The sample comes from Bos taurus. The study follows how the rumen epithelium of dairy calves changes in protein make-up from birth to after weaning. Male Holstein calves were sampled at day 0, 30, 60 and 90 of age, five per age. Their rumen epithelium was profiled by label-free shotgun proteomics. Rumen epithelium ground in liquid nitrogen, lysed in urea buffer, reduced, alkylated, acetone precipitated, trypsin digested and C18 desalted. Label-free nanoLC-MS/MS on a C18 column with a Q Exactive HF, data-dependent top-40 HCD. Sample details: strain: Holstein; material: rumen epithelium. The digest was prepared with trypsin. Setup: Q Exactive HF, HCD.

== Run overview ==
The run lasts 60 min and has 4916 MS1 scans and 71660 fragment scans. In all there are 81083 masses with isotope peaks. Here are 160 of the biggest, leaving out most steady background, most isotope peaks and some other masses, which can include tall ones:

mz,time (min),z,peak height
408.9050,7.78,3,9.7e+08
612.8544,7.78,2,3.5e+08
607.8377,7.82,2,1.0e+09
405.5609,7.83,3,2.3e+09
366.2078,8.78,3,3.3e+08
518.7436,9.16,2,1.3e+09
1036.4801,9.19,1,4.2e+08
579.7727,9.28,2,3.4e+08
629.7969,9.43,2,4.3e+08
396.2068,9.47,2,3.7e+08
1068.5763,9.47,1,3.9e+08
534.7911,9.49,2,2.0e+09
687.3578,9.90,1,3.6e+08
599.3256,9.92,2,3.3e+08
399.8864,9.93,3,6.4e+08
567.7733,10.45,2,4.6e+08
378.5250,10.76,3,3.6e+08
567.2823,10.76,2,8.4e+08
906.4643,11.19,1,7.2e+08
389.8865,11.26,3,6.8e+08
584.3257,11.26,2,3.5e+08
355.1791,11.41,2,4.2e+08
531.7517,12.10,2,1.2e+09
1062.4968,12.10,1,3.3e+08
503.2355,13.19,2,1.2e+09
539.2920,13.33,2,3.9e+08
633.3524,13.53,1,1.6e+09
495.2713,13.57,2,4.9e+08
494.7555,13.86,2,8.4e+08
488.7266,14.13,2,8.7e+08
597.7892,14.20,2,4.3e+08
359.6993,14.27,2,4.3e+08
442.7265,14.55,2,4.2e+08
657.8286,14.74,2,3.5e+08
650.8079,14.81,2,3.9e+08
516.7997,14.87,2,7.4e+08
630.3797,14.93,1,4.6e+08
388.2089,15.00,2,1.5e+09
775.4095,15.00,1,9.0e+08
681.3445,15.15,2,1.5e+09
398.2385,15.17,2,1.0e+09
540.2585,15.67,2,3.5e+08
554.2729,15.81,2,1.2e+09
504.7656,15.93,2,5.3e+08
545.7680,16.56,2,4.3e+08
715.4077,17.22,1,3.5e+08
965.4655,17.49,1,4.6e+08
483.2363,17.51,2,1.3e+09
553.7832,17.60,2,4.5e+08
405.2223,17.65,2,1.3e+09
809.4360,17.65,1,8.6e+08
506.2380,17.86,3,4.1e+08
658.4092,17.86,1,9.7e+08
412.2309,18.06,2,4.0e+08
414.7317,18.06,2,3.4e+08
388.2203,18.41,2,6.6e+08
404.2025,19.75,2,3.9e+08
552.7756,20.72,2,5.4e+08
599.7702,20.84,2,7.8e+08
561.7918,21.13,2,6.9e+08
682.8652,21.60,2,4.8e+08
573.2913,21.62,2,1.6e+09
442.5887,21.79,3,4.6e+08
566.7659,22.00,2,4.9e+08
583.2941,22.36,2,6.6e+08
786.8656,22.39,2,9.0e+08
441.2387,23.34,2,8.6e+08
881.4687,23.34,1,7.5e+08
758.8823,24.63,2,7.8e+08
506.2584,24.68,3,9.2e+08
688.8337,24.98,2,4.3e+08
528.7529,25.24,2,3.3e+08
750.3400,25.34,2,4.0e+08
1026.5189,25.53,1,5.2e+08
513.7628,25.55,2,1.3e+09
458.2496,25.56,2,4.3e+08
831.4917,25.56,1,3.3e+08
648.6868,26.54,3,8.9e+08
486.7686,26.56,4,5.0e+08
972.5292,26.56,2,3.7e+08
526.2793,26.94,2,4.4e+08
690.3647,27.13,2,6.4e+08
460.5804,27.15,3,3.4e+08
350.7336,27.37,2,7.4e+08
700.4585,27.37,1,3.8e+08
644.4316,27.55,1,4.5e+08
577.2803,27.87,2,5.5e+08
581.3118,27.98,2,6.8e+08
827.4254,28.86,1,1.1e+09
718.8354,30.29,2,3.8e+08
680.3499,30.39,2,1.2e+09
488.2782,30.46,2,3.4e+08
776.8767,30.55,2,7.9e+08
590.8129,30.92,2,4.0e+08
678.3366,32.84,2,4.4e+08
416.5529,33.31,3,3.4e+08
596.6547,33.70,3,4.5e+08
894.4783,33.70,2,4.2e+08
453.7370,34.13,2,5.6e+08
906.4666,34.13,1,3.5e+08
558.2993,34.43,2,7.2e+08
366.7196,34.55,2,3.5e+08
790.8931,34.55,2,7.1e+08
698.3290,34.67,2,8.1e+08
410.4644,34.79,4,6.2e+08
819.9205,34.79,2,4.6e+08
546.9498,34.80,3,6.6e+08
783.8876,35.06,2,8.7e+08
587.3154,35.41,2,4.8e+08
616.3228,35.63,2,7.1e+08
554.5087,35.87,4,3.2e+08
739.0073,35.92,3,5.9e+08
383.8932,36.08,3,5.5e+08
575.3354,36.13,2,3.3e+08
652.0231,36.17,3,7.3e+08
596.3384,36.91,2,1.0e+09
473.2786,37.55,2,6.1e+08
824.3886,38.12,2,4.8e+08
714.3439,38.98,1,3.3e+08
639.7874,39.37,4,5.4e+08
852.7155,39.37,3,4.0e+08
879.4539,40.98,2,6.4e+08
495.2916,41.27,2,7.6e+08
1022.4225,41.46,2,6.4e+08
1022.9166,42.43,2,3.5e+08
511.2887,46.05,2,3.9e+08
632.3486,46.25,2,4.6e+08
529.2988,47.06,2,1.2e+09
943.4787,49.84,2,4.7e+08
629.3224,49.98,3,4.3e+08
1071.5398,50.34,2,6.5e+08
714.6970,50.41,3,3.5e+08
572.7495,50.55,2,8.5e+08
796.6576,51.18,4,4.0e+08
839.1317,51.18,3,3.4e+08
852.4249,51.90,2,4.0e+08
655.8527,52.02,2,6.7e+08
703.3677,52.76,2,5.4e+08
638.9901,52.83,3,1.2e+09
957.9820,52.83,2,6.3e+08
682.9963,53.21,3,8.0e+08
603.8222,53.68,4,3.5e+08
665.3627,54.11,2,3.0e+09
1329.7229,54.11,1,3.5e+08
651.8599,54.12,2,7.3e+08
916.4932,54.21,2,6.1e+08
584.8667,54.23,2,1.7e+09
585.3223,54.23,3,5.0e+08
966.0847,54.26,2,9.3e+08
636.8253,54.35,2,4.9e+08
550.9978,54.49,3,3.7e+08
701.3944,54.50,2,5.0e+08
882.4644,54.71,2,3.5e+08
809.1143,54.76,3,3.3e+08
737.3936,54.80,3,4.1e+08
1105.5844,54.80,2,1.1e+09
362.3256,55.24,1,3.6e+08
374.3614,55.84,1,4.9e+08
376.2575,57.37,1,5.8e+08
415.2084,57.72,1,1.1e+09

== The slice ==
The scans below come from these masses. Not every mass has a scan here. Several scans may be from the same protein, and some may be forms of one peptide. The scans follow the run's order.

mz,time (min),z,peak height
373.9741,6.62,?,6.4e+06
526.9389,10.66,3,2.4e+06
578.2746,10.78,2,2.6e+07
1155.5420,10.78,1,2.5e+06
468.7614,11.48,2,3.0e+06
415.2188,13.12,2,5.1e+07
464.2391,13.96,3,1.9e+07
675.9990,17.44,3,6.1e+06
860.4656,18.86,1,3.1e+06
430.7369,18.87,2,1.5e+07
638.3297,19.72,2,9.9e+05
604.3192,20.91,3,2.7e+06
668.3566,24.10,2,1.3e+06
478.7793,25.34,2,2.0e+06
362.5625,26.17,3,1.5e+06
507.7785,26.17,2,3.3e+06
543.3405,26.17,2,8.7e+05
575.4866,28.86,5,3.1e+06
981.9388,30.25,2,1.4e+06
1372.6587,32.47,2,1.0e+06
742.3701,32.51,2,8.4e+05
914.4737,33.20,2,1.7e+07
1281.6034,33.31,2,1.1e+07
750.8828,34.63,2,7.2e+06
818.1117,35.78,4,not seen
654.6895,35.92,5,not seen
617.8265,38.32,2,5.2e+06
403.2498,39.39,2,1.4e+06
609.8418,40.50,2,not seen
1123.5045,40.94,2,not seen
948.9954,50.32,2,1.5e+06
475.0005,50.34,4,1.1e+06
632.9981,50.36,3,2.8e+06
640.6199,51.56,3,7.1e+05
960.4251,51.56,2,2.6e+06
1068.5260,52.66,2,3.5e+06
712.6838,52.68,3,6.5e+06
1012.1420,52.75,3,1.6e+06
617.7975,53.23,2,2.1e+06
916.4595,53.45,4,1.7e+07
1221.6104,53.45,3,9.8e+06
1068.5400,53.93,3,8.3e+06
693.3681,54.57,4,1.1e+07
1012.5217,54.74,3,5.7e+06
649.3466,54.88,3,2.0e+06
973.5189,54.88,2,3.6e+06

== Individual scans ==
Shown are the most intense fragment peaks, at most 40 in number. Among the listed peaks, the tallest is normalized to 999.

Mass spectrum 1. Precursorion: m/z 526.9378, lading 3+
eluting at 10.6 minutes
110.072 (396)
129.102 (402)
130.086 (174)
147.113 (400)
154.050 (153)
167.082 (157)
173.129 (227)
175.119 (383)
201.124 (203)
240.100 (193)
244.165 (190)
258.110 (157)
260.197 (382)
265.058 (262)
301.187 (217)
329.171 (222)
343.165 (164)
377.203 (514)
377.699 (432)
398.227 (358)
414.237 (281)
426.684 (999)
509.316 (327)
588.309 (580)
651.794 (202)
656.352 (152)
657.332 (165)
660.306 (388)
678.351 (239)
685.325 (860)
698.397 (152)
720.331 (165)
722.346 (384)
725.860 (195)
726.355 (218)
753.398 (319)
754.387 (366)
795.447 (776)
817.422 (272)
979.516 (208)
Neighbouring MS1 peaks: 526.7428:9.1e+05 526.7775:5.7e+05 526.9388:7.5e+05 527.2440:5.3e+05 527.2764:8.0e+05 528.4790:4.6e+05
Top candidate: KGNYHAVYRDDLK (prob. 90%)
Fragment matches: 147.113 (y1); 260.197 (y2); 979.516 (y8); 725.860 (y12++); 660.306 (b11++); 129.102 (y1-H2O); 130.086 (y1-NH3); 651.794 (b11-NH3++); 110.072 (H immonium); 726.355 (y12++ M+1)

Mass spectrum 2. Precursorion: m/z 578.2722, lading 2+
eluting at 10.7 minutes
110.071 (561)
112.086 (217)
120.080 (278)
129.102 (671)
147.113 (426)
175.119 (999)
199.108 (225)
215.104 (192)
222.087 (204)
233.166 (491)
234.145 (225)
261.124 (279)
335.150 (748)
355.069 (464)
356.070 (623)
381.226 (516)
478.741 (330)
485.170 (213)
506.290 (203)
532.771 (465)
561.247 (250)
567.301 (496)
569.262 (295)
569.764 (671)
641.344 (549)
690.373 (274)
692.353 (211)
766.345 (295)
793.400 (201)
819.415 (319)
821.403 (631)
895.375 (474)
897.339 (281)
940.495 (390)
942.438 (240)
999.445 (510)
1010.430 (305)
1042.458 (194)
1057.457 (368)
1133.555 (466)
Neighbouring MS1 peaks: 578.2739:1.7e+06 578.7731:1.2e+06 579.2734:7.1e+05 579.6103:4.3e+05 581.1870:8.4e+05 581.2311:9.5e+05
Top candidate: LFEC[Carbamidomethyl]KEDSK (prob. 85%); or another sequence or form (prob. 15%)
Fragment matches: 147.113 (y1); 234.145 (y2); 766.345 (y6); 895.375 (y7); 1042.458 (y8); 129.102 (y1-H2O); 233.166 (a2); 569.262 (p-H2O++); 569.764 (p-NH3++); 120.080 (F immonium)

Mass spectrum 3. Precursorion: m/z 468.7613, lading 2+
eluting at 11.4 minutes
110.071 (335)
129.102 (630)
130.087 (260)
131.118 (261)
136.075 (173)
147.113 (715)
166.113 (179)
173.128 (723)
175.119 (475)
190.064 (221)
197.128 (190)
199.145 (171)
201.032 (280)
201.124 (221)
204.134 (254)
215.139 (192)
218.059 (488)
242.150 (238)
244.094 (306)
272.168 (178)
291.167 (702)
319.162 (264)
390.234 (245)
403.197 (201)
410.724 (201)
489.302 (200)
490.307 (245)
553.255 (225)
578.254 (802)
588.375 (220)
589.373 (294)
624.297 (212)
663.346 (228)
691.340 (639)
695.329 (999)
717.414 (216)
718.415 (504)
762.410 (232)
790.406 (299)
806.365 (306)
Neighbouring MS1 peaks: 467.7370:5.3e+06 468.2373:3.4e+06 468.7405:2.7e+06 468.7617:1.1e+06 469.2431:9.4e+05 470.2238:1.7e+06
Top candidate: KLC[Carbamidomethyl]GFRR (prob. 20%); or RYEEIVK (prob. 10%); or another sequence or form (prob. 70%)
Different peptides fit this precursor.
Fragment matches for the leading candidate: 175.119 (y1); 695.329 (y5); 762.410 (b6)
Probably mixed in: GC[Carbamidomethyl]EVVVSGK (2+), giving 147.113 (y1); 204.134 (y2); 218.059 (b2); 291.167 (y3); 390.234 (y4); 489.302 (y5); 588.375 (y6); 717.414 (y7)

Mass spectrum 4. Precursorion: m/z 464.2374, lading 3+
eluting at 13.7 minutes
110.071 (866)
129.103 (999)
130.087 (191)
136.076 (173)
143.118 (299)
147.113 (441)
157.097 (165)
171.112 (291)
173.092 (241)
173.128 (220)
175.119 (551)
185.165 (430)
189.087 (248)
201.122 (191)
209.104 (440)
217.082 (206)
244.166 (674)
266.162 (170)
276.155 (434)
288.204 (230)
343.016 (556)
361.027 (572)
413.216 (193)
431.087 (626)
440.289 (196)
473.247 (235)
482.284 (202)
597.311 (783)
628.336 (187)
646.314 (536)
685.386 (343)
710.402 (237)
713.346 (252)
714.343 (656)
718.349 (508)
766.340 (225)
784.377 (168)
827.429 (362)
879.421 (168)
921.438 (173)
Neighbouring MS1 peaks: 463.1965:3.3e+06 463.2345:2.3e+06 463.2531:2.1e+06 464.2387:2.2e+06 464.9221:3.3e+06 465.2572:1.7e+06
Top candidate: VGLEAHEEIHKE (prob. 99%)
Fragment matches: 276.155 (y2); 413.216 (y3); 784.377 (y6); 921.438 (y7); 646.314 (y11++); 157.097 (b2); 718.349 (b7-H2O); 129.103 (a2); 110.071 (H immonium)

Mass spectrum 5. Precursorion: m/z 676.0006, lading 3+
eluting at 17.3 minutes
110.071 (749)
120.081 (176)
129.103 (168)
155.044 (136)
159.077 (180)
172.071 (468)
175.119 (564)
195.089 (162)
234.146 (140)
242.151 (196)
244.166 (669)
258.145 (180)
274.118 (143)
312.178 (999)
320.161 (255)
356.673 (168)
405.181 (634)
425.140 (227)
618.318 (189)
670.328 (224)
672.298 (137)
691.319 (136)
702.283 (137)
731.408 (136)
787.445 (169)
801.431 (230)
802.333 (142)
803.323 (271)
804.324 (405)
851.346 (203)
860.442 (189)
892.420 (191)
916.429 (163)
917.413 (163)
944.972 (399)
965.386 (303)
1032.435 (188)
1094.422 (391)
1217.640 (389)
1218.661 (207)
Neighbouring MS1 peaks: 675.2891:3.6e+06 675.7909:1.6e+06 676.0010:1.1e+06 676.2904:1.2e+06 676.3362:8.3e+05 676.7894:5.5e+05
Top candidate: IYVGNAIESTM[Oxidation]LDEGEIR (prob. 35%); or LQTASDESYKDPTNIQSK at M+1 (prob. 10%); or another sequence or form (prob. 55%)
Different peptides fit this precursor.
Fragment matches for the leading candidate: 175.119 (y1); 618.318 (b6); 731.408 (b7); 860.442 (b8); 670.328 (p-NH3+++)
Probably mixed in: SAVENC[Carbamidomethyl]QDSWR (2+), giving 159.077 (b2); 258.145 (b3); 691.319 (y5); 851.346 (y6); 965.386 (y7)

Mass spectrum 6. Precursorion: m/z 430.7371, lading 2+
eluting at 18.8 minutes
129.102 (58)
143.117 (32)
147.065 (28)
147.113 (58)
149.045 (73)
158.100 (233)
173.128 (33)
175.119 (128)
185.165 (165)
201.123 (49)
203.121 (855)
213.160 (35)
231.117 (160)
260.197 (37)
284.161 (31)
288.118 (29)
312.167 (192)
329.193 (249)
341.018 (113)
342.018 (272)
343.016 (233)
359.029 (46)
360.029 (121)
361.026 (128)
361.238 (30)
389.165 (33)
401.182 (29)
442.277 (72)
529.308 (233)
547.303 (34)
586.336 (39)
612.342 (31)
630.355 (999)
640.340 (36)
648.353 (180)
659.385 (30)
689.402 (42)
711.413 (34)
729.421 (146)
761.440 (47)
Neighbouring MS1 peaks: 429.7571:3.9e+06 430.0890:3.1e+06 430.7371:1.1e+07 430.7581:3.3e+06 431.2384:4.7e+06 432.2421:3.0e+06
Top candidate: MVTSIPGR (prob. 99%)
Fragment matches: 175.119 (y1); 329.193 (y3); 442.277 (y4); 529.308 (y5); 630.355 (y6); 729.421 (y7); 231.117 (b2); 312.167 (y3-NH3); 612.342 (y6-H2O); 711.413 (y7-H2O); 401.182 (b4-H2O); 203.121 (a2); 173.128 (internal VT-CO); 201.123 (internal VT)

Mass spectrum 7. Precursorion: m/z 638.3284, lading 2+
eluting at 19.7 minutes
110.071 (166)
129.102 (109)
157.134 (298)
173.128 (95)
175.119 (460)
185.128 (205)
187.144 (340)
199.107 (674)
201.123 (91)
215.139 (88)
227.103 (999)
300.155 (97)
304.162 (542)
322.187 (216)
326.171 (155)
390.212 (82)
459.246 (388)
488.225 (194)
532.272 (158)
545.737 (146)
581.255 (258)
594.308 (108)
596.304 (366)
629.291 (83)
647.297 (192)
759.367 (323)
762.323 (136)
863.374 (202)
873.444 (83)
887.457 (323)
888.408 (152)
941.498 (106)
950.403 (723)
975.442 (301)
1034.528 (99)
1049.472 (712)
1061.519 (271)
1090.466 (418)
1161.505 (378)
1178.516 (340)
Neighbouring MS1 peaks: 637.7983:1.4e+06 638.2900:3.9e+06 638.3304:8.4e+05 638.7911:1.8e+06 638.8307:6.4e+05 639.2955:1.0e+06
Top candidate: TLSTSTQDLGPR (prob. 90%)
Fragment matches: 175.119 (y1); 873.444 (y8); 1061.519 (y10); 215.139 (b2); 187.144 (a2)

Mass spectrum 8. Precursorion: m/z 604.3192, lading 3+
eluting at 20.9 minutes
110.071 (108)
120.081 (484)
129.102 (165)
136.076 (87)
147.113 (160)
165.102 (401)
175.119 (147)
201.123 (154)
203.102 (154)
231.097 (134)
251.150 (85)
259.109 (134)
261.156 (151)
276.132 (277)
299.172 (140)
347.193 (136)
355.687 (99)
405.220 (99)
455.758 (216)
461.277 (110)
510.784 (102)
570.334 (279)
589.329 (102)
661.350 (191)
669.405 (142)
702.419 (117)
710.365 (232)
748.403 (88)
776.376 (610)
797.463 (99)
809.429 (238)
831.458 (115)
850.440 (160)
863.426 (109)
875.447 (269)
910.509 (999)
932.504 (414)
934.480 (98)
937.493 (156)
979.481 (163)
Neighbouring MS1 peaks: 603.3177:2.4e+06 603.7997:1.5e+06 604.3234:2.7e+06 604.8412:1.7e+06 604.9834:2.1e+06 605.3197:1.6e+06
Top candidate: KAHLMEVQVNGGTVAEK (prob. 90%)
Fragment matches: 147.113 (y1); 347.193 (y3); 661.350 (y7); 710.365 (b6); 355.687 (b6++); 809.429 (b7); 405.220 (b7++); 937.493 (b8); 129.102 (y1-H2O); 110.071 (H immonium)
Probably mixed in: FQTEIQTVNK (2+), giving 261.156 (y2); 276.132 (b2); 589.329 (y5); 702.419 (y6); 831.458 (y7); 932.504 (y8)

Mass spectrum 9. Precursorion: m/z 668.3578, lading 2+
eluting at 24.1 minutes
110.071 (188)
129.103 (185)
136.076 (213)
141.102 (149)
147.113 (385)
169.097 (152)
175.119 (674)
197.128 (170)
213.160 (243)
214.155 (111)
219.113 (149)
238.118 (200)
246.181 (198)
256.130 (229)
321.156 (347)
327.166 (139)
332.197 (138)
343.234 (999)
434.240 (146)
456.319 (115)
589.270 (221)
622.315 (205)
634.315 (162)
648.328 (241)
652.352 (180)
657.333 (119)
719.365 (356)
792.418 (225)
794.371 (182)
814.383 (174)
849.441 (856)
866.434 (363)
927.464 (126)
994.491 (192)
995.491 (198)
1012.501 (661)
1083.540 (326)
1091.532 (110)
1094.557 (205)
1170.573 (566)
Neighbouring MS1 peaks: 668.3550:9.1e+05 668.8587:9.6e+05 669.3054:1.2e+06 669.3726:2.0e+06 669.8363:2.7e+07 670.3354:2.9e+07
Top candidate: GYRPDPQIYVK (prob. 90%)
Fragment matches: 147.113 (y1); 246.181 (y2); 589.270 (b5); 814.383 (b7); 927.464 (b8); 129.103 (y1-H2O); 136.076 (Y immonium)

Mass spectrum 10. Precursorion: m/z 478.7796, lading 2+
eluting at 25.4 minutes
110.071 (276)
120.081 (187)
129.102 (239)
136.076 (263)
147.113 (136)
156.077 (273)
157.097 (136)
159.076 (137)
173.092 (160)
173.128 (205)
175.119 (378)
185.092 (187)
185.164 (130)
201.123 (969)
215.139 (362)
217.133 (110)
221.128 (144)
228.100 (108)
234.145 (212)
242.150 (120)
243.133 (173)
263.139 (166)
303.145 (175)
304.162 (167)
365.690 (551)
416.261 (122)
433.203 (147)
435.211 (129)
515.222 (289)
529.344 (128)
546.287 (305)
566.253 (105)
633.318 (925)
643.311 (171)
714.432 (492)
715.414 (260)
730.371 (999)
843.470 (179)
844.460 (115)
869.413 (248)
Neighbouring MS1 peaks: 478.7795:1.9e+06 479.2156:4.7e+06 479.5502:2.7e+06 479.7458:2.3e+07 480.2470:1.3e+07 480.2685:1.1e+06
Top candidate: LEGQLAGLR (prob. 99%)
Fragment matches: 175.119 (y1); 416.261 (y4); 529.344 (y5); 714.432 (y7); 843.470 (y8); 243.133 (b2); 215.139 (a2)

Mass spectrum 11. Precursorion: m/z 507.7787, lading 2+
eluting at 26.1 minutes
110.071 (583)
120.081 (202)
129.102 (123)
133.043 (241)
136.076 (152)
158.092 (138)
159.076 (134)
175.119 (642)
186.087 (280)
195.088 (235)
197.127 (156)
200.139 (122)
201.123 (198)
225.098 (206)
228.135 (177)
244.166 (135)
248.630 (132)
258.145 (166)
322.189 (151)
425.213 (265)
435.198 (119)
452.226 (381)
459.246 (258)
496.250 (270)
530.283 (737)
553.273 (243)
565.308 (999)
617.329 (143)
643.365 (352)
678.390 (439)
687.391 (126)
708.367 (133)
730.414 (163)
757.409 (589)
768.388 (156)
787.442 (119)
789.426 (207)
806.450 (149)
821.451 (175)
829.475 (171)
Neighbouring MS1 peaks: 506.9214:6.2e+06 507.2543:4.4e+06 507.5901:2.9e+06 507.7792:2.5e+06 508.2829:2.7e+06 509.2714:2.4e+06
Top candidate: SGLNIAHFR (prob. 99%)
Fragment matches: 175.119 (y1); 322.189 (y2); 459.246 (y3); 530.283 (y4); 643.365 (y5); 757.409 (y6); 258.145 (b3); 158.092 (y1-NH3); 110.071 (H immonium); 120.081 (F immonium)
Probably mixed in: HSSLAGC[Carbamidomethyl]QIINYR (3+), giving 225.098 (b2); 425.213 (b4); 452.226 (y3); 496.250 (b5); 553.273 (b6); 565.308 (y4); 678.390 (y5); 806.450 (y6)

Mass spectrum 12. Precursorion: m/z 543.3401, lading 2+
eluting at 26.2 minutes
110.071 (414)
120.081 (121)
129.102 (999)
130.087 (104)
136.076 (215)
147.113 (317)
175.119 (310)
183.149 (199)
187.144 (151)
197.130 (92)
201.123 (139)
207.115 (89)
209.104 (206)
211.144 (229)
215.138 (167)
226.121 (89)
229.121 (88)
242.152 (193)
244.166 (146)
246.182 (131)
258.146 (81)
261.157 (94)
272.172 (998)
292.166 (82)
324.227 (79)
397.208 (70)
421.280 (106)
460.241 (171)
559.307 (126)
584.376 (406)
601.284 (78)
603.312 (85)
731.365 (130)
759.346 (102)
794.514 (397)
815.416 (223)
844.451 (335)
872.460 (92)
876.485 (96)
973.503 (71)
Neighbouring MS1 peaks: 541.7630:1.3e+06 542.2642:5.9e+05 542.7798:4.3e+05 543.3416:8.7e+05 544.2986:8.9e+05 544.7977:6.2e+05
Top candidate: YKPLPLINK (prob. 98%)
Fragment matches: 147.113 (y1); 261.157 (y2); 244.166 (y4++); 584.376 (y5); 794.514 (y7); 292.166 (b2); 129.102 (y1-H2O); 130.087 (y1-NH3); 324.227 (internal LPL); 421.280 (internal PLPL); 136.076 (Y immonium)

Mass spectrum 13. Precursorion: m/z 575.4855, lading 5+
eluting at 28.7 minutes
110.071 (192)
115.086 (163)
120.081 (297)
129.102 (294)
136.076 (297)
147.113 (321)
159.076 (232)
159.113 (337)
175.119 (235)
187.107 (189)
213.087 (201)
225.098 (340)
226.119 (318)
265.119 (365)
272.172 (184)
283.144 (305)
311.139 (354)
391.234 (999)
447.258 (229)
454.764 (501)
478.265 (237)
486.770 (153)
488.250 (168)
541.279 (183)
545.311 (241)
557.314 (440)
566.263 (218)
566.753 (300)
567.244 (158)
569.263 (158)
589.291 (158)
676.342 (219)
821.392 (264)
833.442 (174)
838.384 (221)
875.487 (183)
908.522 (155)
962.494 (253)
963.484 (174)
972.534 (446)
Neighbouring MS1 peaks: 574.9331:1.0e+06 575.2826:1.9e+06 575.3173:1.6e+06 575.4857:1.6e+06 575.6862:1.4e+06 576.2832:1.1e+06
Top candidate: SHIDIIHGHAAFTC[Carbamidomethyl]DPQPTVEVN[Deamidated]GKK at M+1 (prob. 55%); or another sequence or form (prob. 45%)
Fragment matches: 147.113 (y1); 447.258 (y4); 875.487 (y8); 972.534 (y9); 486.770 (y9++); 225.098 (b2); 541.279 (b10++); 838.384 (b15++); 129.102 (y1-H2O); 110.071 (H immonium); 120.081 (F immonium)

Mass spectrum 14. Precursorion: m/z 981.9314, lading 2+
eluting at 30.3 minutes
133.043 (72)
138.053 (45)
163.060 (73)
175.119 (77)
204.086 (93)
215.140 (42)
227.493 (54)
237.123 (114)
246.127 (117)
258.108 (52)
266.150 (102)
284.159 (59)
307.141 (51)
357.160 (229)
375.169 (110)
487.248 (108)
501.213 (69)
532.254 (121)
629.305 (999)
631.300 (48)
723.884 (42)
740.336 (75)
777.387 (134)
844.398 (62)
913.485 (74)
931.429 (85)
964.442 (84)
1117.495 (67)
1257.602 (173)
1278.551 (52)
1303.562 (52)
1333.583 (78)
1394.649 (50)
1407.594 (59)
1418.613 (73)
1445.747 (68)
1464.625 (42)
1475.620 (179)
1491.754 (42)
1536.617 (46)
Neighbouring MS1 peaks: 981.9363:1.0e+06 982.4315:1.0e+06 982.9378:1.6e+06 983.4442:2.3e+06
Top candidate: LTC[Carbamidomethyl]IGN[Deamidated]GEWSSQPPQC[Carbamidomethyl]K (prob. 98%)
Fragment matches: 307.141 (y2); 532.254 (y4); 629.305 (y5); 844.398 (y7); 931.429 (y8); 1117.495 (y9); 1303.562 (y11); 1418.613 (y12); 1475.620 (y13); 215.140 (b2); 375.169 (b3); 740.336 (y6-NH3); 357.160 (b3-H2O); 133.043 (C(cam) immonium)

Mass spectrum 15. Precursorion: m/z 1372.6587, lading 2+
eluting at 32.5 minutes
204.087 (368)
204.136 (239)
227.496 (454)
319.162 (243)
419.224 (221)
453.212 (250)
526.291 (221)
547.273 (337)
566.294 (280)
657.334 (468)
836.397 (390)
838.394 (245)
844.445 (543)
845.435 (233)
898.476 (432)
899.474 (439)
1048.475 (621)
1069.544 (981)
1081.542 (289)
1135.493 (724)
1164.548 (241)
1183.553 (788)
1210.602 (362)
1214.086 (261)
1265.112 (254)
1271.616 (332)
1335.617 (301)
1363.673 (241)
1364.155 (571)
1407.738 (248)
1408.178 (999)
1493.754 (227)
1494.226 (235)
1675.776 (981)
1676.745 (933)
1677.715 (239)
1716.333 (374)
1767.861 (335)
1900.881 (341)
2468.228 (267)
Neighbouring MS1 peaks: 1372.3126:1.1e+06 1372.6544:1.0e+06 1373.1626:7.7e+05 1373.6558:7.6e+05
Top candidate: SHIDIIHGHAAFTC[Carbamidomethyl]DPQPTVEVN[Deamidated]GK (prob. 65%); or another sequence or form (prob. 35%)
Fragment matches: 204.136 (y2); 319.162 (y3); 547.273 (y5); 844.445 (y8); 1069.544 (y10); 453.212 (b4); 566.294 (b5); 1081.542 (b10); 1675.776 (b15); 838.394 (b15++); 1900.881 (b17); 1363.673 (p-H2O++); 1364.155 (p-NH3++); 526.291 (internal PTVEV)

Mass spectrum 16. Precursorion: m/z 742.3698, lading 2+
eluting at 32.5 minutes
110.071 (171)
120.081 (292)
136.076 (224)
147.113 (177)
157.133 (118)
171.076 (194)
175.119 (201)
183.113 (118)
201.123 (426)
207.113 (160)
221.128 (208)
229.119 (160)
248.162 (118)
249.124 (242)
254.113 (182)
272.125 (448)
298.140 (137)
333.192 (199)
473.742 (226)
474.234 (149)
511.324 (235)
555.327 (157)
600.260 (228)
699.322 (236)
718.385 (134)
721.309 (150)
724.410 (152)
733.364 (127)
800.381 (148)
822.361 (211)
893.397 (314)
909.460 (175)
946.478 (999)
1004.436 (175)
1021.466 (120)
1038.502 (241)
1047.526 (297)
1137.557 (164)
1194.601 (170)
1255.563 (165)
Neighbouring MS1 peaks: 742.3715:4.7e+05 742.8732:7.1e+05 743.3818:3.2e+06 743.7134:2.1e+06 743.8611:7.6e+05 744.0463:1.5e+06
Top candidate: STTFTPMYHAVTK (prob. 99%)
Fragment matches: 147.113 (y1); 248.162 (y2); 555.327 (y5); 718.385 (y6); 946.478 (y8); 473.742 (y8++); 1047.526 (y9); 1194.601 (y10); 171.076 (b2-H2O); 272.125 (b3-H2O); 733.364 (p-H2O++); 183.113 (internal VT-H2O); 201.123 (internal VT); 221.128 (internal TF-CO); 249.124 (internal TF); 600.260 (internal PMYHA); 699.322 (internal PMYHAV); 110.071 (H immonium); 120.081 (F immonium); 136.076 (Y immonium)

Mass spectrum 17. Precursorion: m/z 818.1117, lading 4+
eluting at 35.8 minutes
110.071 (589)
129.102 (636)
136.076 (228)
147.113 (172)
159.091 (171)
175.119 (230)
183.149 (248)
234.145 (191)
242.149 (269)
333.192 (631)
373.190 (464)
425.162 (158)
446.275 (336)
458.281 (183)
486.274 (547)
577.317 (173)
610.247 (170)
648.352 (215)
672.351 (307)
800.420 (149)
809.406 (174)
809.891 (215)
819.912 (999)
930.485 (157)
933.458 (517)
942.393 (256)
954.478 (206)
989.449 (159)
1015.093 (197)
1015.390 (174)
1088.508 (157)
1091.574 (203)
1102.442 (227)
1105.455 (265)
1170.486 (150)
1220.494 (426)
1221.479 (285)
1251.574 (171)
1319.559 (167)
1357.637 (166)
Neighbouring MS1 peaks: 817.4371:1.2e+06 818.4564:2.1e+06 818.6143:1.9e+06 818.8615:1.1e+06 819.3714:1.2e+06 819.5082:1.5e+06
Top candidate: KVMWNTAVHSEFMHDHVDYGFQSC[Carbamidomethyl]ESK (prob. 90%)
Fragment matches: 147.113 (y1); 234.145 (y2); 610.247 (y5); 942.393 (y8); 1105.455 (y9); 1220.494 (y10); 1319.559 (y11); 1170.486 (y19++); 930.485 (b8); 129.102 (y1-H2O); 110.071 (H immonium); 136.076 (Y immonium); 159.091 (W immonium)

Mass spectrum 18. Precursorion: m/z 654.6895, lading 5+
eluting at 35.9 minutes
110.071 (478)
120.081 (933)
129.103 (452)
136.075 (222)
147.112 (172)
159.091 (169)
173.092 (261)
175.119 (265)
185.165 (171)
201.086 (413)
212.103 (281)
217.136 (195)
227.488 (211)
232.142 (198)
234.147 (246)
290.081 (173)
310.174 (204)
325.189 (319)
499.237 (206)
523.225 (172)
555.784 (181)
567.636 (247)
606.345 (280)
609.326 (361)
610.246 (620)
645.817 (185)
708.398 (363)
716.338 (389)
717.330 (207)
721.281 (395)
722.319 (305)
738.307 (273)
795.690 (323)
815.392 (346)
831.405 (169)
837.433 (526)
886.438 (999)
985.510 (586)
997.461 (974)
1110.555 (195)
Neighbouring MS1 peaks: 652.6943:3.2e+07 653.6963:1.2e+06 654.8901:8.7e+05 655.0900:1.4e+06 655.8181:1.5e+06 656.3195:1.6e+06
Same neutral mass as scan 17, in a different charge state and at about the same time. Shared peaks include scan 17's y1, y2 and y5.
Top candidate: KVMWNTAVHSEFMHDHVDYGFQSC[Carbamidomethyl]ESK (prob. 90%)
Fragment matches: 147.112 (y1); 234.147 (y2); 523.225 (y4); 610.246 (y5); 738.307 (y6); 831.405 (b7); 722.319 (b18+++); 795.690 (b20+++); 129.103 (y1-H2O); 173.092 (y3-H2O++); 721.281 (y6-NH3); 110.071 (H immonium); 120.081 (F immonium); 136.075 (Y immonium); 159.091 (W immonium)

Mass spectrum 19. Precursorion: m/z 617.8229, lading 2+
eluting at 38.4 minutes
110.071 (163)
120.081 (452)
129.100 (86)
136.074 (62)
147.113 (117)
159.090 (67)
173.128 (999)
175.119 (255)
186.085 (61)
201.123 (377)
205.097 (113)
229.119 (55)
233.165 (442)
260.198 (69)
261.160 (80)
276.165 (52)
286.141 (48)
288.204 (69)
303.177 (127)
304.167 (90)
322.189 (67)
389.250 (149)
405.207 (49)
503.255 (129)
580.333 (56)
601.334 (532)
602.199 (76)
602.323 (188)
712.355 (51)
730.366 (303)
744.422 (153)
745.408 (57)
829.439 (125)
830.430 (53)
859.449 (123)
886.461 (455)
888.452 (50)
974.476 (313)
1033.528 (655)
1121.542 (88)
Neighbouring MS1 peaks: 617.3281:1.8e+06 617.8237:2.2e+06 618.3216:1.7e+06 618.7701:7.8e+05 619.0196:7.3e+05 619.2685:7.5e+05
Top candidate: LFDDGAGADIIK (prob. 95%)
Fragment matches: 147.113 (y1); 260.198 (y2); 744.422 (y8); 859.449 (y9); 974.476 (y10); 1121.542 (y11); 261.160 (b2); 129.100 (y1-H2O); 233.165 (a2); 186.085 (internal GAG); 120.081 (F immonium)
Probably mixed in: TVFGVEPDLTR (2+), giving 175.119 (y1); 201.123 (b2); 276.165 (y2); 389.250 (y3); 730.366 (y6); 829.439 (y7); 886.461 (y8); 1033.528 (y9)

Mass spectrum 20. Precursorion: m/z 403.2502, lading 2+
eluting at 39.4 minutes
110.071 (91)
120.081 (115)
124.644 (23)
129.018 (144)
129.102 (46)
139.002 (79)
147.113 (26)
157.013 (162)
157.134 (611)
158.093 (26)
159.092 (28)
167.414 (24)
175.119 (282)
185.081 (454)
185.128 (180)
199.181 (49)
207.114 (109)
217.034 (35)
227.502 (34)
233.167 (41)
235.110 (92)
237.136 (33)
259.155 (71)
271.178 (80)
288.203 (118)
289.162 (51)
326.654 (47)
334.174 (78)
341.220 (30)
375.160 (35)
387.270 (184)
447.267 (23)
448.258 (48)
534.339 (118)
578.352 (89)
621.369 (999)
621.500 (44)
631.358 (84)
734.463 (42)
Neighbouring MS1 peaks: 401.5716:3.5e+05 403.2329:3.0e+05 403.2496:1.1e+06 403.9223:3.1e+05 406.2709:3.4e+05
Top candidate: ALSFVLR (prob. 99%)
Fragment matches: 175.119 (y1); 288.203 (y2); 387.270 (y3); 534.339 (y4); 621.369 (y5); 734.463 (y6); 185.128 (b2); 158.093 (y1-NH3); 271.178 (y2-NH3); 259.155 (y4-NH3++); 157.134 (a2); 207.114 (internal SF-CO); 235.110 (internal SF); 334.174 (internal SFV); 120.081 (F immonium)

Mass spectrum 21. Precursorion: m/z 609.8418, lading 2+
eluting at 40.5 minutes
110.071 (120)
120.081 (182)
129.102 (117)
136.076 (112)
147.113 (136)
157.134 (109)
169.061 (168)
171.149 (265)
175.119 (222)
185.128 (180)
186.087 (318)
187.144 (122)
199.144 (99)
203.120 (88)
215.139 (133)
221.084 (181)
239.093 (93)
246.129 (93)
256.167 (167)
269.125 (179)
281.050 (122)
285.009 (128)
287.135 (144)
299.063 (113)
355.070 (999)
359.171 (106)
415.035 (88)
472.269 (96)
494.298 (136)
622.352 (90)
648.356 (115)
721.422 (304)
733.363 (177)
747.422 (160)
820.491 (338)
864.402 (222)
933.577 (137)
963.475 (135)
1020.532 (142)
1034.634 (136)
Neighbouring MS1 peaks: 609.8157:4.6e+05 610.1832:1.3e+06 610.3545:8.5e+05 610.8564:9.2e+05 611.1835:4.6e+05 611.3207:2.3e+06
Top candidate: VVC[Carbamidomethyl]LVLDVSSK (prob. 90%)
Fragment matches: 147.113 (y1); 648.356 (y6); 747.422 (y7); 1020.532 (y9); 199.144 (b2); 359.171 (b3); 129.102 (y1-H2O); 171.149 (a2)

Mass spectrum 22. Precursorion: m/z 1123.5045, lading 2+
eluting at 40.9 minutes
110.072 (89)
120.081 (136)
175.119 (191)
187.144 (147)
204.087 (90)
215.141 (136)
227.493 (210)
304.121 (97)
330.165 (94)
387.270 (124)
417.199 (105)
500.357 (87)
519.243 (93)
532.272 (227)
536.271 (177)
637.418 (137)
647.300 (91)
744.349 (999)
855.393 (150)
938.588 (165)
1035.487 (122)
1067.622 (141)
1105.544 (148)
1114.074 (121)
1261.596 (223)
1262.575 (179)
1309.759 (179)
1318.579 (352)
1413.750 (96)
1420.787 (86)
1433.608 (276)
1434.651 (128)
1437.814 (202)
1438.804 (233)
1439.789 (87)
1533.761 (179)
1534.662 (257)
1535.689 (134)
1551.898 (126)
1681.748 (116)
Top candidate: FSSELFTN[Deamidated]GPEYQPDGEAQK at M+1 (prob. 90%)
Fragment matches: 532.272 (y5); 647.300 (y6); 744.349 (y7); 1035.487 (y9); 1318.579 (y12); 1433.608 (y13); 1534.662 (y14); 1681.748 (y15); 855.393 (y8-NH3); 330.165 (internal SEL); 417.199 (internal SSEL); 120.081 (F immonium)

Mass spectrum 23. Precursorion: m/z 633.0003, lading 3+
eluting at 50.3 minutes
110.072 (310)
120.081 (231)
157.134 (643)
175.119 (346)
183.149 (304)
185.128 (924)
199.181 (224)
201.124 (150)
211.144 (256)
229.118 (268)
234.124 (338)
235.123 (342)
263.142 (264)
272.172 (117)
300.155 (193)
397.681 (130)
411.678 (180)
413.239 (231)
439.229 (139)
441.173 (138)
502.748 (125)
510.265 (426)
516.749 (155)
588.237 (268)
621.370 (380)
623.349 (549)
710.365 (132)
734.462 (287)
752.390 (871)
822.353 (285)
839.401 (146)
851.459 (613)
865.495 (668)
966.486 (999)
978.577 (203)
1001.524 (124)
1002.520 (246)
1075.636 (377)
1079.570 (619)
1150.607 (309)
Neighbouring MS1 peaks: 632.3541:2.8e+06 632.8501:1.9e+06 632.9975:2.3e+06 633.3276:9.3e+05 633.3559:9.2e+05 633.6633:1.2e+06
Top candidate: DSTHFPHPLMIYAIVR (prob. 99%)
Fragment matches: 175.119 (y1); 621.370 (y5); 734.462 (y6); 865.495 (y7); 978.577 (y8); 1075.636 (y9); 441.173 (b4); 588.237 (b5); 822.353 (b7); 411.678 (b7++); 516.749 (b9++); 110.072 (H immonium); 120.081 (F immonium)
Probably mixed in: LALDVEIATYR (2+), giving 185.128 (b2); 413.239 (b4); 439.229 (y3); 510.265 (y4); 623.349 (y5); 752.390 (y6); 851.459 (y7); 966.486 (y8); 1079.570 (y9); 1150.607 (y10)

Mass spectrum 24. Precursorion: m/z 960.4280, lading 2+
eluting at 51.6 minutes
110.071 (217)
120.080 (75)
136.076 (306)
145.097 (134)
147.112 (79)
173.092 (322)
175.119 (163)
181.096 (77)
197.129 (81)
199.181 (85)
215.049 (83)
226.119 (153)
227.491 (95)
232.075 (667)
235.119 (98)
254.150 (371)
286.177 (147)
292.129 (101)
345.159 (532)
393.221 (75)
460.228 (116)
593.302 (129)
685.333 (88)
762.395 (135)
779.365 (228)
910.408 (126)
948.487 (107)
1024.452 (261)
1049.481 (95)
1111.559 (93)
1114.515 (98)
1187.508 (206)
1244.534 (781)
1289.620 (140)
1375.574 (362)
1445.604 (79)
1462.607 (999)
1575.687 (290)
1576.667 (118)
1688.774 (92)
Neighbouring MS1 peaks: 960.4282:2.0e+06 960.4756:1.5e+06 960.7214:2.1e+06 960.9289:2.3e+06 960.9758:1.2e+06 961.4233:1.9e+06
Top candidate: AC[Carbamidomethyl]LISMGYNMGEAEFAR (prob. 99%)
Fragment matches: 175.119 (y1); 393.221 (y3); 593.302 (y5); 779.365 (y7); 910.408 (y8); 1024.452 (y9); 1187.508 (y10); 1244.534 (y11); 1375.574 (y12); 1462.607 (y13); 1575.687 (y14); 1688.774 (y15); 232.075 (b2); 345.159 (b3); 120.080 (F immonium); 136.076 (Y immonium)

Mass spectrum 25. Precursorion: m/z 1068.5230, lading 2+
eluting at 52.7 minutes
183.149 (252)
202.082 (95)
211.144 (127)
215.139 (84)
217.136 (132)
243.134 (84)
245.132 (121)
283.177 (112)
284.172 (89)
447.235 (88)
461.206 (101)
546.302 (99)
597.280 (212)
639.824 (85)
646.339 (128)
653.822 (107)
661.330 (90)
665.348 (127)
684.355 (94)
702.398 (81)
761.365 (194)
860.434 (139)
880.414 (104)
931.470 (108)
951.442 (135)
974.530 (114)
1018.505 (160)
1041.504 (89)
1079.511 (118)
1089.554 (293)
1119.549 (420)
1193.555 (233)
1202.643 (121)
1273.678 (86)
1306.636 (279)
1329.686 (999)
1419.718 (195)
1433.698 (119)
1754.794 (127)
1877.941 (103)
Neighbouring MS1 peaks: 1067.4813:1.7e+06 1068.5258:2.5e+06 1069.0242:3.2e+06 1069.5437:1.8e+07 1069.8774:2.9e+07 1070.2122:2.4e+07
Top candidate: MLTDLEC[Carbamidomethyl]AIN[Deamidated]SLIDVYHK (prob. 99%)
Fragment matches: 284.172 (y2); 447.235 (y3); 546.302 (y4); 661.330 (y5); 974.530 (y8); 1089.554 (y9); 1202.643 (y10); 1273.678 (y11); 1433.698 (y12); 245.132 (b2); 461.206 (b4); 217.136 (a2)

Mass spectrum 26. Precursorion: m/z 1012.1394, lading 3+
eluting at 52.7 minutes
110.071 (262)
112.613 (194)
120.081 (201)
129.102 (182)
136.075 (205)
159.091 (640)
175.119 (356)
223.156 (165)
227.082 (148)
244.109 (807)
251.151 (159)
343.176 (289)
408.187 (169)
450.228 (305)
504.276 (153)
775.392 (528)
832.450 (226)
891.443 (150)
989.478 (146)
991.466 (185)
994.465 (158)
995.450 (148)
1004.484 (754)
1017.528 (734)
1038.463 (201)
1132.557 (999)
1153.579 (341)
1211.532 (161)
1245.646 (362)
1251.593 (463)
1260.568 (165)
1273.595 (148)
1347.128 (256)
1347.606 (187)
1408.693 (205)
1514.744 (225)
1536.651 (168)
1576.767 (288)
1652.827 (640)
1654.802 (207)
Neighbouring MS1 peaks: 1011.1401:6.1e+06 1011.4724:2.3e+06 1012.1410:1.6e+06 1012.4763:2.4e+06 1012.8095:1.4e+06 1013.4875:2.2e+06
Top candidate: WGVFDEYNNEKPFYIN[Deamidated]GQSQIEVTR (prob. 90%)
Fragment matches: 175.119 (y1); 504.276 (y4); 832.450 (y7); 1017.528 (y9); 1132.557 (y10); 1245.646 (y11); 1408.693 (y12); 1652.827 (y14); 244.109 (b2); 343.176 (b3); 408.187 (internal PFY); 120.081 (F immonium); 136.075 (Y immonium); 159.091 (W immonium)

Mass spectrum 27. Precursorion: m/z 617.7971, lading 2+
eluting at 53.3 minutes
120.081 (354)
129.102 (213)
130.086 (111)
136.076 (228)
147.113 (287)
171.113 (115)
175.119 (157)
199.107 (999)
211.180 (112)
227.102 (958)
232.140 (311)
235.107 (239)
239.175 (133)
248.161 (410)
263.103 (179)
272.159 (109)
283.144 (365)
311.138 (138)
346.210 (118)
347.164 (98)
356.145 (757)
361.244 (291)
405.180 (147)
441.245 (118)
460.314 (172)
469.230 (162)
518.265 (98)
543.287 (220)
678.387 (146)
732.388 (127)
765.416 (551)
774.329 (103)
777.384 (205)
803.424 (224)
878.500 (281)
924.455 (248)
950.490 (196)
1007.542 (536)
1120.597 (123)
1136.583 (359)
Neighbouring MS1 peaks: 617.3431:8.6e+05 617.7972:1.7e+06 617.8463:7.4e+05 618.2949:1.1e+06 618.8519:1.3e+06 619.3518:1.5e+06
Top candidate: YFFSFPVN[Deamidated]GR (prob. 98%)
Fragment matches: 175.119 (y1); 232.140 (y2); 347.164 (y3); 543.287 (y5); 777.384 (y7); 924.455 (y8); 311.138 (b2); 283.144 (a2); 120.081 (F immonium); 136.076 (Y immonium)

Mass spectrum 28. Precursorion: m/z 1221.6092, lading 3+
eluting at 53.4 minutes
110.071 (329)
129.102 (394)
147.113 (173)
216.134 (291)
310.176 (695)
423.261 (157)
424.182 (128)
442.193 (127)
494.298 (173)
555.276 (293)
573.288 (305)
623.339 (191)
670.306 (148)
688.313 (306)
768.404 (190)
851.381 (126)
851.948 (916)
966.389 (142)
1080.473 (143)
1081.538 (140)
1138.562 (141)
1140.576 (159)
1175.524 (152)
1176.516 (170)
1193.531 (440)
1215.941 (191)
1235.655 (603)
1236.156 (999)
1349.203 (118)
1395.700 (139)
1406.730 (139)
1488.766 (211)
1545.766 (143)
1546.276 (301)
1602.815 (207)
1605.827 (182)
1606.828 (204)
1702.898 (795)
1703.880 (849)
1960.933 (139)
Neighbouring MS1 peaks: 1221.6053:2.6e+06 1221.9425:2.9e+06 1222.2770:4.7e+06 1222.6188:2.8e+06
Top candidate: EDSKLDYDNIPTVVFSHPPIGTVGLTEDEAIYK (prob. 90%)
Fragment matches: 147.113 (y1); 310.176 (y2); 423.261 (y3); 494.298 (y4); 623.339 (y5); 1081.538 (y9); 1138.562 (y10); 1395.700 (y13); 1605.827 (y15); 1702.898 (y16); 851.948 (y16++); 1235.655 (y23++); 1349.203 (y25++); 1406.730 (y26++); 1545.766 (y28++); 573.288 (b5); 688.313 (b6); 851.381 (b7); 1193.531 (b10); 1960.933 (b17); 129.102 (y1-H2O); 442.193 (b4-H2O); 555.276 (b5-H2O); 670.306 (b6-H2O); 1175.524 (b10-H2O); 1176.516 (b10-NH3); 1215.941 (p-NH3+++); 216.134 (internal SK); 110.071 (H immonium); 1236.156 (y23++ M+1); 1546.276 (y28++ M+1); 1606.828 (y15 M+1)

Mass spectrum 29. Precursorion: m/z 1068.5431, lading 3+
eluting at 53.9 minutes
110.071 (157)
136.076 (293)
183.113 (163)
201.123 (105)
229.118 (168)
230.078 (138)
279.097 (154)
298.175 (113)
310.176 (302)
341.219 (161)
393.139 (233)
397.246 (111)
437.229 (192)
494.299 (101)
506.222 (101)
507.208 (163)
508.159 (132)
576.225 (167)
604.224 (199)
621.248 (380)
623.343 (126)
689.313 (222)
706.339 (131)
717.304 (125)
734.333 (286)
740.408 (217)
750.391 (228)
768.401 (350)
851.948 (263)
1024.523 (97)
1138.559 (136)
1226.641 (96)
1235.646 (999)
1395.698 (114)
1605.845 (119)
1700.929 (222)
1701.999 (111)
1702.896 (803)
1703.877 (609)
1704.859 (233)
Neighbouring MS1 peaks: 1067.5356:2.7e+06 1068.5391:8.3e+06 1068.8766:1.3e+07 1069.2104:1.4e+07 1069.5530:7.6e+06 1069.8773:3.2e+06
Against scan 28, this peptide measures about 459.20 Da lighter. Recurring here: scan 28's y4, y5, y10, y13, y15, y16, y16++ and y23++. Shifted by that mass: scan 28's b6 to 229.118 (b2 here), b10 to 734.333 (b6 here).
Top candidate: LDYDNIPTVVFSHPPIGTVGLTEDEAIYK (prob. 90%)
Fragment matches: 310.176 (y2); 494.299 (y4); 623.343 (y5); 1138.559 (y10); 1395.698 (y13); 1605.845 (y15); 1702.896 (y16); 851.948 (y16++); 1235.646 (y23++); 229.118 (b2); 507.208 (b4); 621.248 (b5); 734.333 (b6); 1226.641 (y23-H2O++); 604.224 (b5-NH3); 717.304 (b6-NH3); 1024.523 (b19-H2O++); 201.123 (a2); 706.339 (a6); 230.078 (internal DN); 279.097 (internal DY); 298.175 (internal PTV); 393.139 (internal YDN); 397.246 (internal PTVV); 506.222 (internal YDNI); 110.071 (H immonium); 136.076 (Y immonium)

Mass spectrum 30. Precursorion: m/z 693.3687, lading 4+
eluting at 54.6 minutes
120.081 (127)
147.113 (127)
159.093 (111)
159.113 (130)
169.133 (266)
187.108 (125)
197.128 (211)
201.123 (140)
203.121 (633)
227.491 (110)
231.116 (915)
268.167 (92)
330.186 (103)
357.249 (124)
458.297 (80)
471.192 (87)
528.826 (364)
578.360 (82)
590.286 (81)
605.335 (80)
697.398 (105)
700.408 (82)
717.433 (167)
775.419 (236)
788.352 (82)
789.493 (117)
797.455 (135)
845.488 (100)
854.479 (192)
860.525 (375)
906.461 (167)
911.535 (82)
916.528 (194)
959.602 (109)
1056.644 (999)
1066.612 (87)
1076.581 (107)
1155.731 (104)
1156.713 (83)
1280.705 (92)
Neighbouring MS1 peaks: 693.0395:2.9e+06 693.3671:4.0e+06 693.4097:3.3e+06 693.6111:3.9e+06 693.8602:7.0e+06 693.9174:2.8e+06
Top candidate: M[Oxidation]LTDLEC[Carbamidomethyl]AINSLIDVYHKYSLKK (prob. 90%)
Fragment matches: 147.113 (y1); 159.113 (y4+++); 1066.612 (y8); 1280.705 (y10); 697.398 (y11++); 797.455 (y13++); 854.479 (y14++); 590.286 (b5); 458.297 (y4-NH3); 197.128 (b2-CH4SO)

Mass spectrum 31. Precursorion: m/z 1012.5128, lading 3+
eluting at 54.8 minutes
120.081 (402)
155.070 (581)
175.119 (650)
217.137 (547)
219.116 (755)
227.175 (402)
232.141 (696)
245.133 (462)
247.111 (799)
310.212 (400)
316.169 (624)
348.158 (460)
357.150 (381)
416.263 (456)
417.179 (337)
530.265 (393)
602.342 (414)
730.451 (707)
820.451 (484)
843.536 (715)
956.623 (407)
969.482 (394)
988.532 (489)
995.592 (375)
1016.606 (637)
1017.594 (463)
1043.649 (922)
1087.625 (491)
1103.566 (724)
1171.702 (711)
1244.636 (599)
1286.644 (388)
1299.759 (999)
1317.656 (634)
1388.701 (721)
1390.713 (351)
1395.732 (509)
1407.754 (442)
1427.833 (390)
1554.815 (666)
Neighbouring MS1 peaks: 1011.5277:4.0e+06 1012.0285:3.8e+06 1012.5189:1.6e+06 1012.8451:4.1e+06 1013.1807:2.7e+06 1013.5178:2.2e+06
Top candidate: M[Oxidation]VTSIPGREPTFTTIADVDC[Carbamidomethyl]LLWAIGR (prob. 90%)
Fragment matches: 175.119 (y1); 232.141 (y2); 416.263 (y4); 602.342 (y5); 988.532 (y8); 1103.566 (y9); 1317.656 (y11); 1388.701 (y12); 1244.636 (y22++); 247.111 (b2); 348.158 (b3); 417.179 (b4-H2O); 530.265 (b5-H2O); 969.482 (b9-H2O); 219.116 (a2); 227.175 (internal LL); 120.081 (F immonium)

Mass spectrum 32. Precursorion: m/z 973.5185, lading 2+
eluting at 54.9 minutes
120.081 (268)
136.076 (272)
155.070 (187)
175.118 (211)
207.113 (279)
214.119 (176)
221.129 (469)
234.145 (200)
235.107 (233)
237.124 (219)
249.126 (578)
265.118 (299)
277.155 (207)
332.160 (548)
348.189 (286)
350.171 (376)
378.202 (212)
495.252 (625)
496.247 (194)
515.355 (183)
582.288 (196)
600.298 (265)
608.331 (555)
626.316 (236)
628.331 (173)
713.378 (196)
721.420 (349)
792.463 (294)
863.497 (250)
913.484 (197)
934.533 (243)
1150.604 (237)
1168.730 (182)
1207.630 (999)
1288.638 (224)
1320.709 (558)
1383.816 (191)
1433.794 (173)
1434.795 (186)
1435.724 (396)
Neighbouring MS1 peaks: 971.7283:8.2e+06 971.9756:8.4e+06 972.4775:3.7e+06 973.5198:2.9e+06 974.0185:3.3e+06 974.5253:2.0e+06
Top candidate: TFTYLLGSEAAALLFNSK (prob. 99%)
Fragment matches: 234.145 (y2); 348.189 (y3); 495.252 (y4); 608.331 (y5); 721.420 (y6); 792.463 (y7); 863.497 (y8); 934.533 (y9); 1150.604 (y11); 1207.630 (y12); 1320.709 (y13); 1433.794 (y14); 249.126 (b2); 350.171 (b3); 626.316 (b5); 332.160 (b3-H2O); 221.129 (a2); 214.119 (internal AAA); 237.124 (internal TY-CO); 265.118 (internal TY); 277.155 (internal YL); 378.202 (internal TYL); 120.081 (F immonium); 136.076 (Y immonium); 1434.795 (y14 M+1)

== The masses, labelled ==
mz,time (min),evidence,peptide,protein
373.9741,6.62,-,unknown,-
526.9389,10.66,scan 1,KGNYHAVYRDDLK,S100A8
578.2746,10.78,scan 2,LFEC[Carbamidomethyl]KEDSK,GSR
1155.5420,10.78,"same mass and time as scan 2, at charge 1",LFEC[Carbamidomethyl]KEDSK,GSR
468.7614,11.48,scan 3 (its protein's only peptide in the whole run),KLC[Carbamidomethyl]GFRR (only a guess),"RSPO1, if the peptide is right (rests on one peptide)"
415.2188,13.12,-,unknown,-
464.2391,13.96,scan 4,VGLEAHEEIHKE,S100A8
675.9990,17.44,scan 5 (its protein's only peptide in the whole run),IYVGNAIESTM[Oxidation]LDEGEIR (only a guess),"DUSP3, if the peptide is right (rests on one peptide)"
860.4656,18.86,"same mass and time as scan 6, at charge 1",MVTSIPGR,GSR
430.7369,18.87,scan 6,MVTSIPGR,GSR
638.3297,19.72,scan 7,TLSTSTQDLGPR,KLC3
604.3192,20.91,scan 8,KAHLMEVQVNGGTVAEK,RPL3
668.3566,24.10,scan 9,GYRPDPQIYVK,a variant or close relative of OAS1Y
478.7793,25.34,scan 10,LEGQLAGLR,SUN2
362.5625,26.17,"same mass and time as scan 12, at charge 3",YKPLPLINK,SACM1L
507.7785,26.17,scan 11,SGLNIAHFR,CYP51A1
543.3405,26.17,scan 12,YKPLPLINK,SACM1L
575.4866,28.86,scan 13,SHIDIIHGHAAFTC[Carbamidomethyl]DPQPTVEVN[Deamidated]GKK at M+1 (uncertain),"GSR, if the peptide is right"
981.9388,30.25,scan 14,LTC[Carbamidomethyl]IGN[Deamidated]GEWSSQPPQC[Carbamidomethyl]K,CD46
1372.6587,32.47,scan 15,SHIDIIHGHAAFTC[Carbamidomethyl]DPQPTVEVN[Deamidated]GK (uncertain),"GSR, if the peptide is right"
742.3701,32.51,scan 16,STTFTPMYHAVTK,GSR
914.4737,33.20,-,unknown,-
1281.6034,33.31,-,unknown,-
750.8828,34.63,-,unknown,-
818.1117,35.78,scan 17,KVMWNTAVHSEFMHDHVDYGFQSC[Carbamidomethyl]ESK,GSR
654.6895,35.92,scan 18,KVMWNTAVHSEFMHDHVDYGFQSC[Carbamidomethyl]ESK,GSR
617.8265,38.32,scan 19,LFDDGAGADIIK,CLCA2
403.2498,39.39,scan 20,ALSFVLR,OAS1Y
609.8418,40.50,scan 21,VVC[Carbamidomethyl]LVLDVSSK,CLCA2
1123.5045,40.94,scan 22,FSSELFTN[Deamidated]GPEYQPDGEAQK at M+1,CLCA2
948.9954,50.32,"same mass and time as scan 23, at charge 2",DSTHFPHPLMIYAIVR,CLCA2
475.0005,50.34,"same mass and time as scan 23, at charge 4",DSTHFPHPLMIYAIVR,CLCA2
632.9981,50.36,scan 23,DSTHFPHPLMIYAIVR,CLCA2
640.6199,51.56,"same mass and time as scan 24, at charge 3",AC[Carbamidomethyl]LISMGYNMGEAEFAR,ACTN1
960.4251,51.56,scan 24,AC[Carbamidomethyl]LISMGYNMGEAEFAR,ACTN1
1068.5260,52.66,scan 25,MLTDLEC[Carbamidomethyl]AIN[Deamidated]SLIDVYHK,S100A8
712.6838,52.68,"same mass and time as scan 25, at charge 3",MLTDLEC[Carbamidomethyl]AIN[Deamidated]SLIDVYHK,S100A8
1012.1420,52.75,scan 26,WGVFDEYNNEKPFYIN[Deamidated]GQSQIEVTR,CLCA2
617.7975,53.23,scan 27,YFFSFPVN[Deamidated]GR,CLCA2
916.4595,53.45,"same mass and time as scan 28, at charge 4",EDSKLDYDNIPTVVFSHPPIGTVGLTEDEAIYK,GSR
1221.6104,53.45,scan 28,EDSKLDYDNIPTVVFSHPPIGTVGLTEDEAIYK,GSR
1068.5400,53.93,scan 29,LDYDNIPTVVFSHPPIGTVGLTEDEAIYK,GSR
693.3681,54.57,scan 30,M[Oxidation]LTDLEC[Carbamidomethyl]AINSLIDVYHKYSLKK,S100A8
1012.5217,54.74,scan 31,M[Oxidation]VTSIPGREPTFTTIADVDC[Carbamidomethyl]LLWAIGR,GSR
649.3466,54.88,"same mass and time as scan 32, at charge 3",TFTYLLGSEAAALLFNSK,CYP51A1
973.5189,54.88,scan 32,TFTYLLGSEAAALLFNSK,CYP51A1

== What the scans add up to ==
- Scans 1, 4, 25 and 30: 4 peptides of Protein S100-A8 (S100A8, P28782). These scans cover residues 1-35 and 78-89 of its 89 residues.
- Scans 2, 6, 16, 17, 18, 28, 29 and 31: 7 peptides of Glutathione reductase (GSR, E1BKZ1). These scans cover residues 108-134, 306-332, 394-431 and 441-453 of its 519 residues. Scans 13 and 15 may belong here too.
- Scans 9 and 20: 2 peptides of 2'-5' oligoadenylate synthase (OAS1Y, F1MV66) or of its close relatives.
- Scans 11 and 32: 2 peptides of Lanosterol 14-alpha demethylase (CYP51A1, Q4PJW3). These scans cover residues 103-120 and 160-168 of its 502 residues.
- Scans 19, 21, 22, 23, 26 and 27: 6 peptides of Calcium-activated chloride channel regulator 2 (CLCA2, A0A3Q1LZW2). These scans cover residues 250-274, 390-400, 693-708, 735-746, 754-763 and 918-937 of its 1022 residues.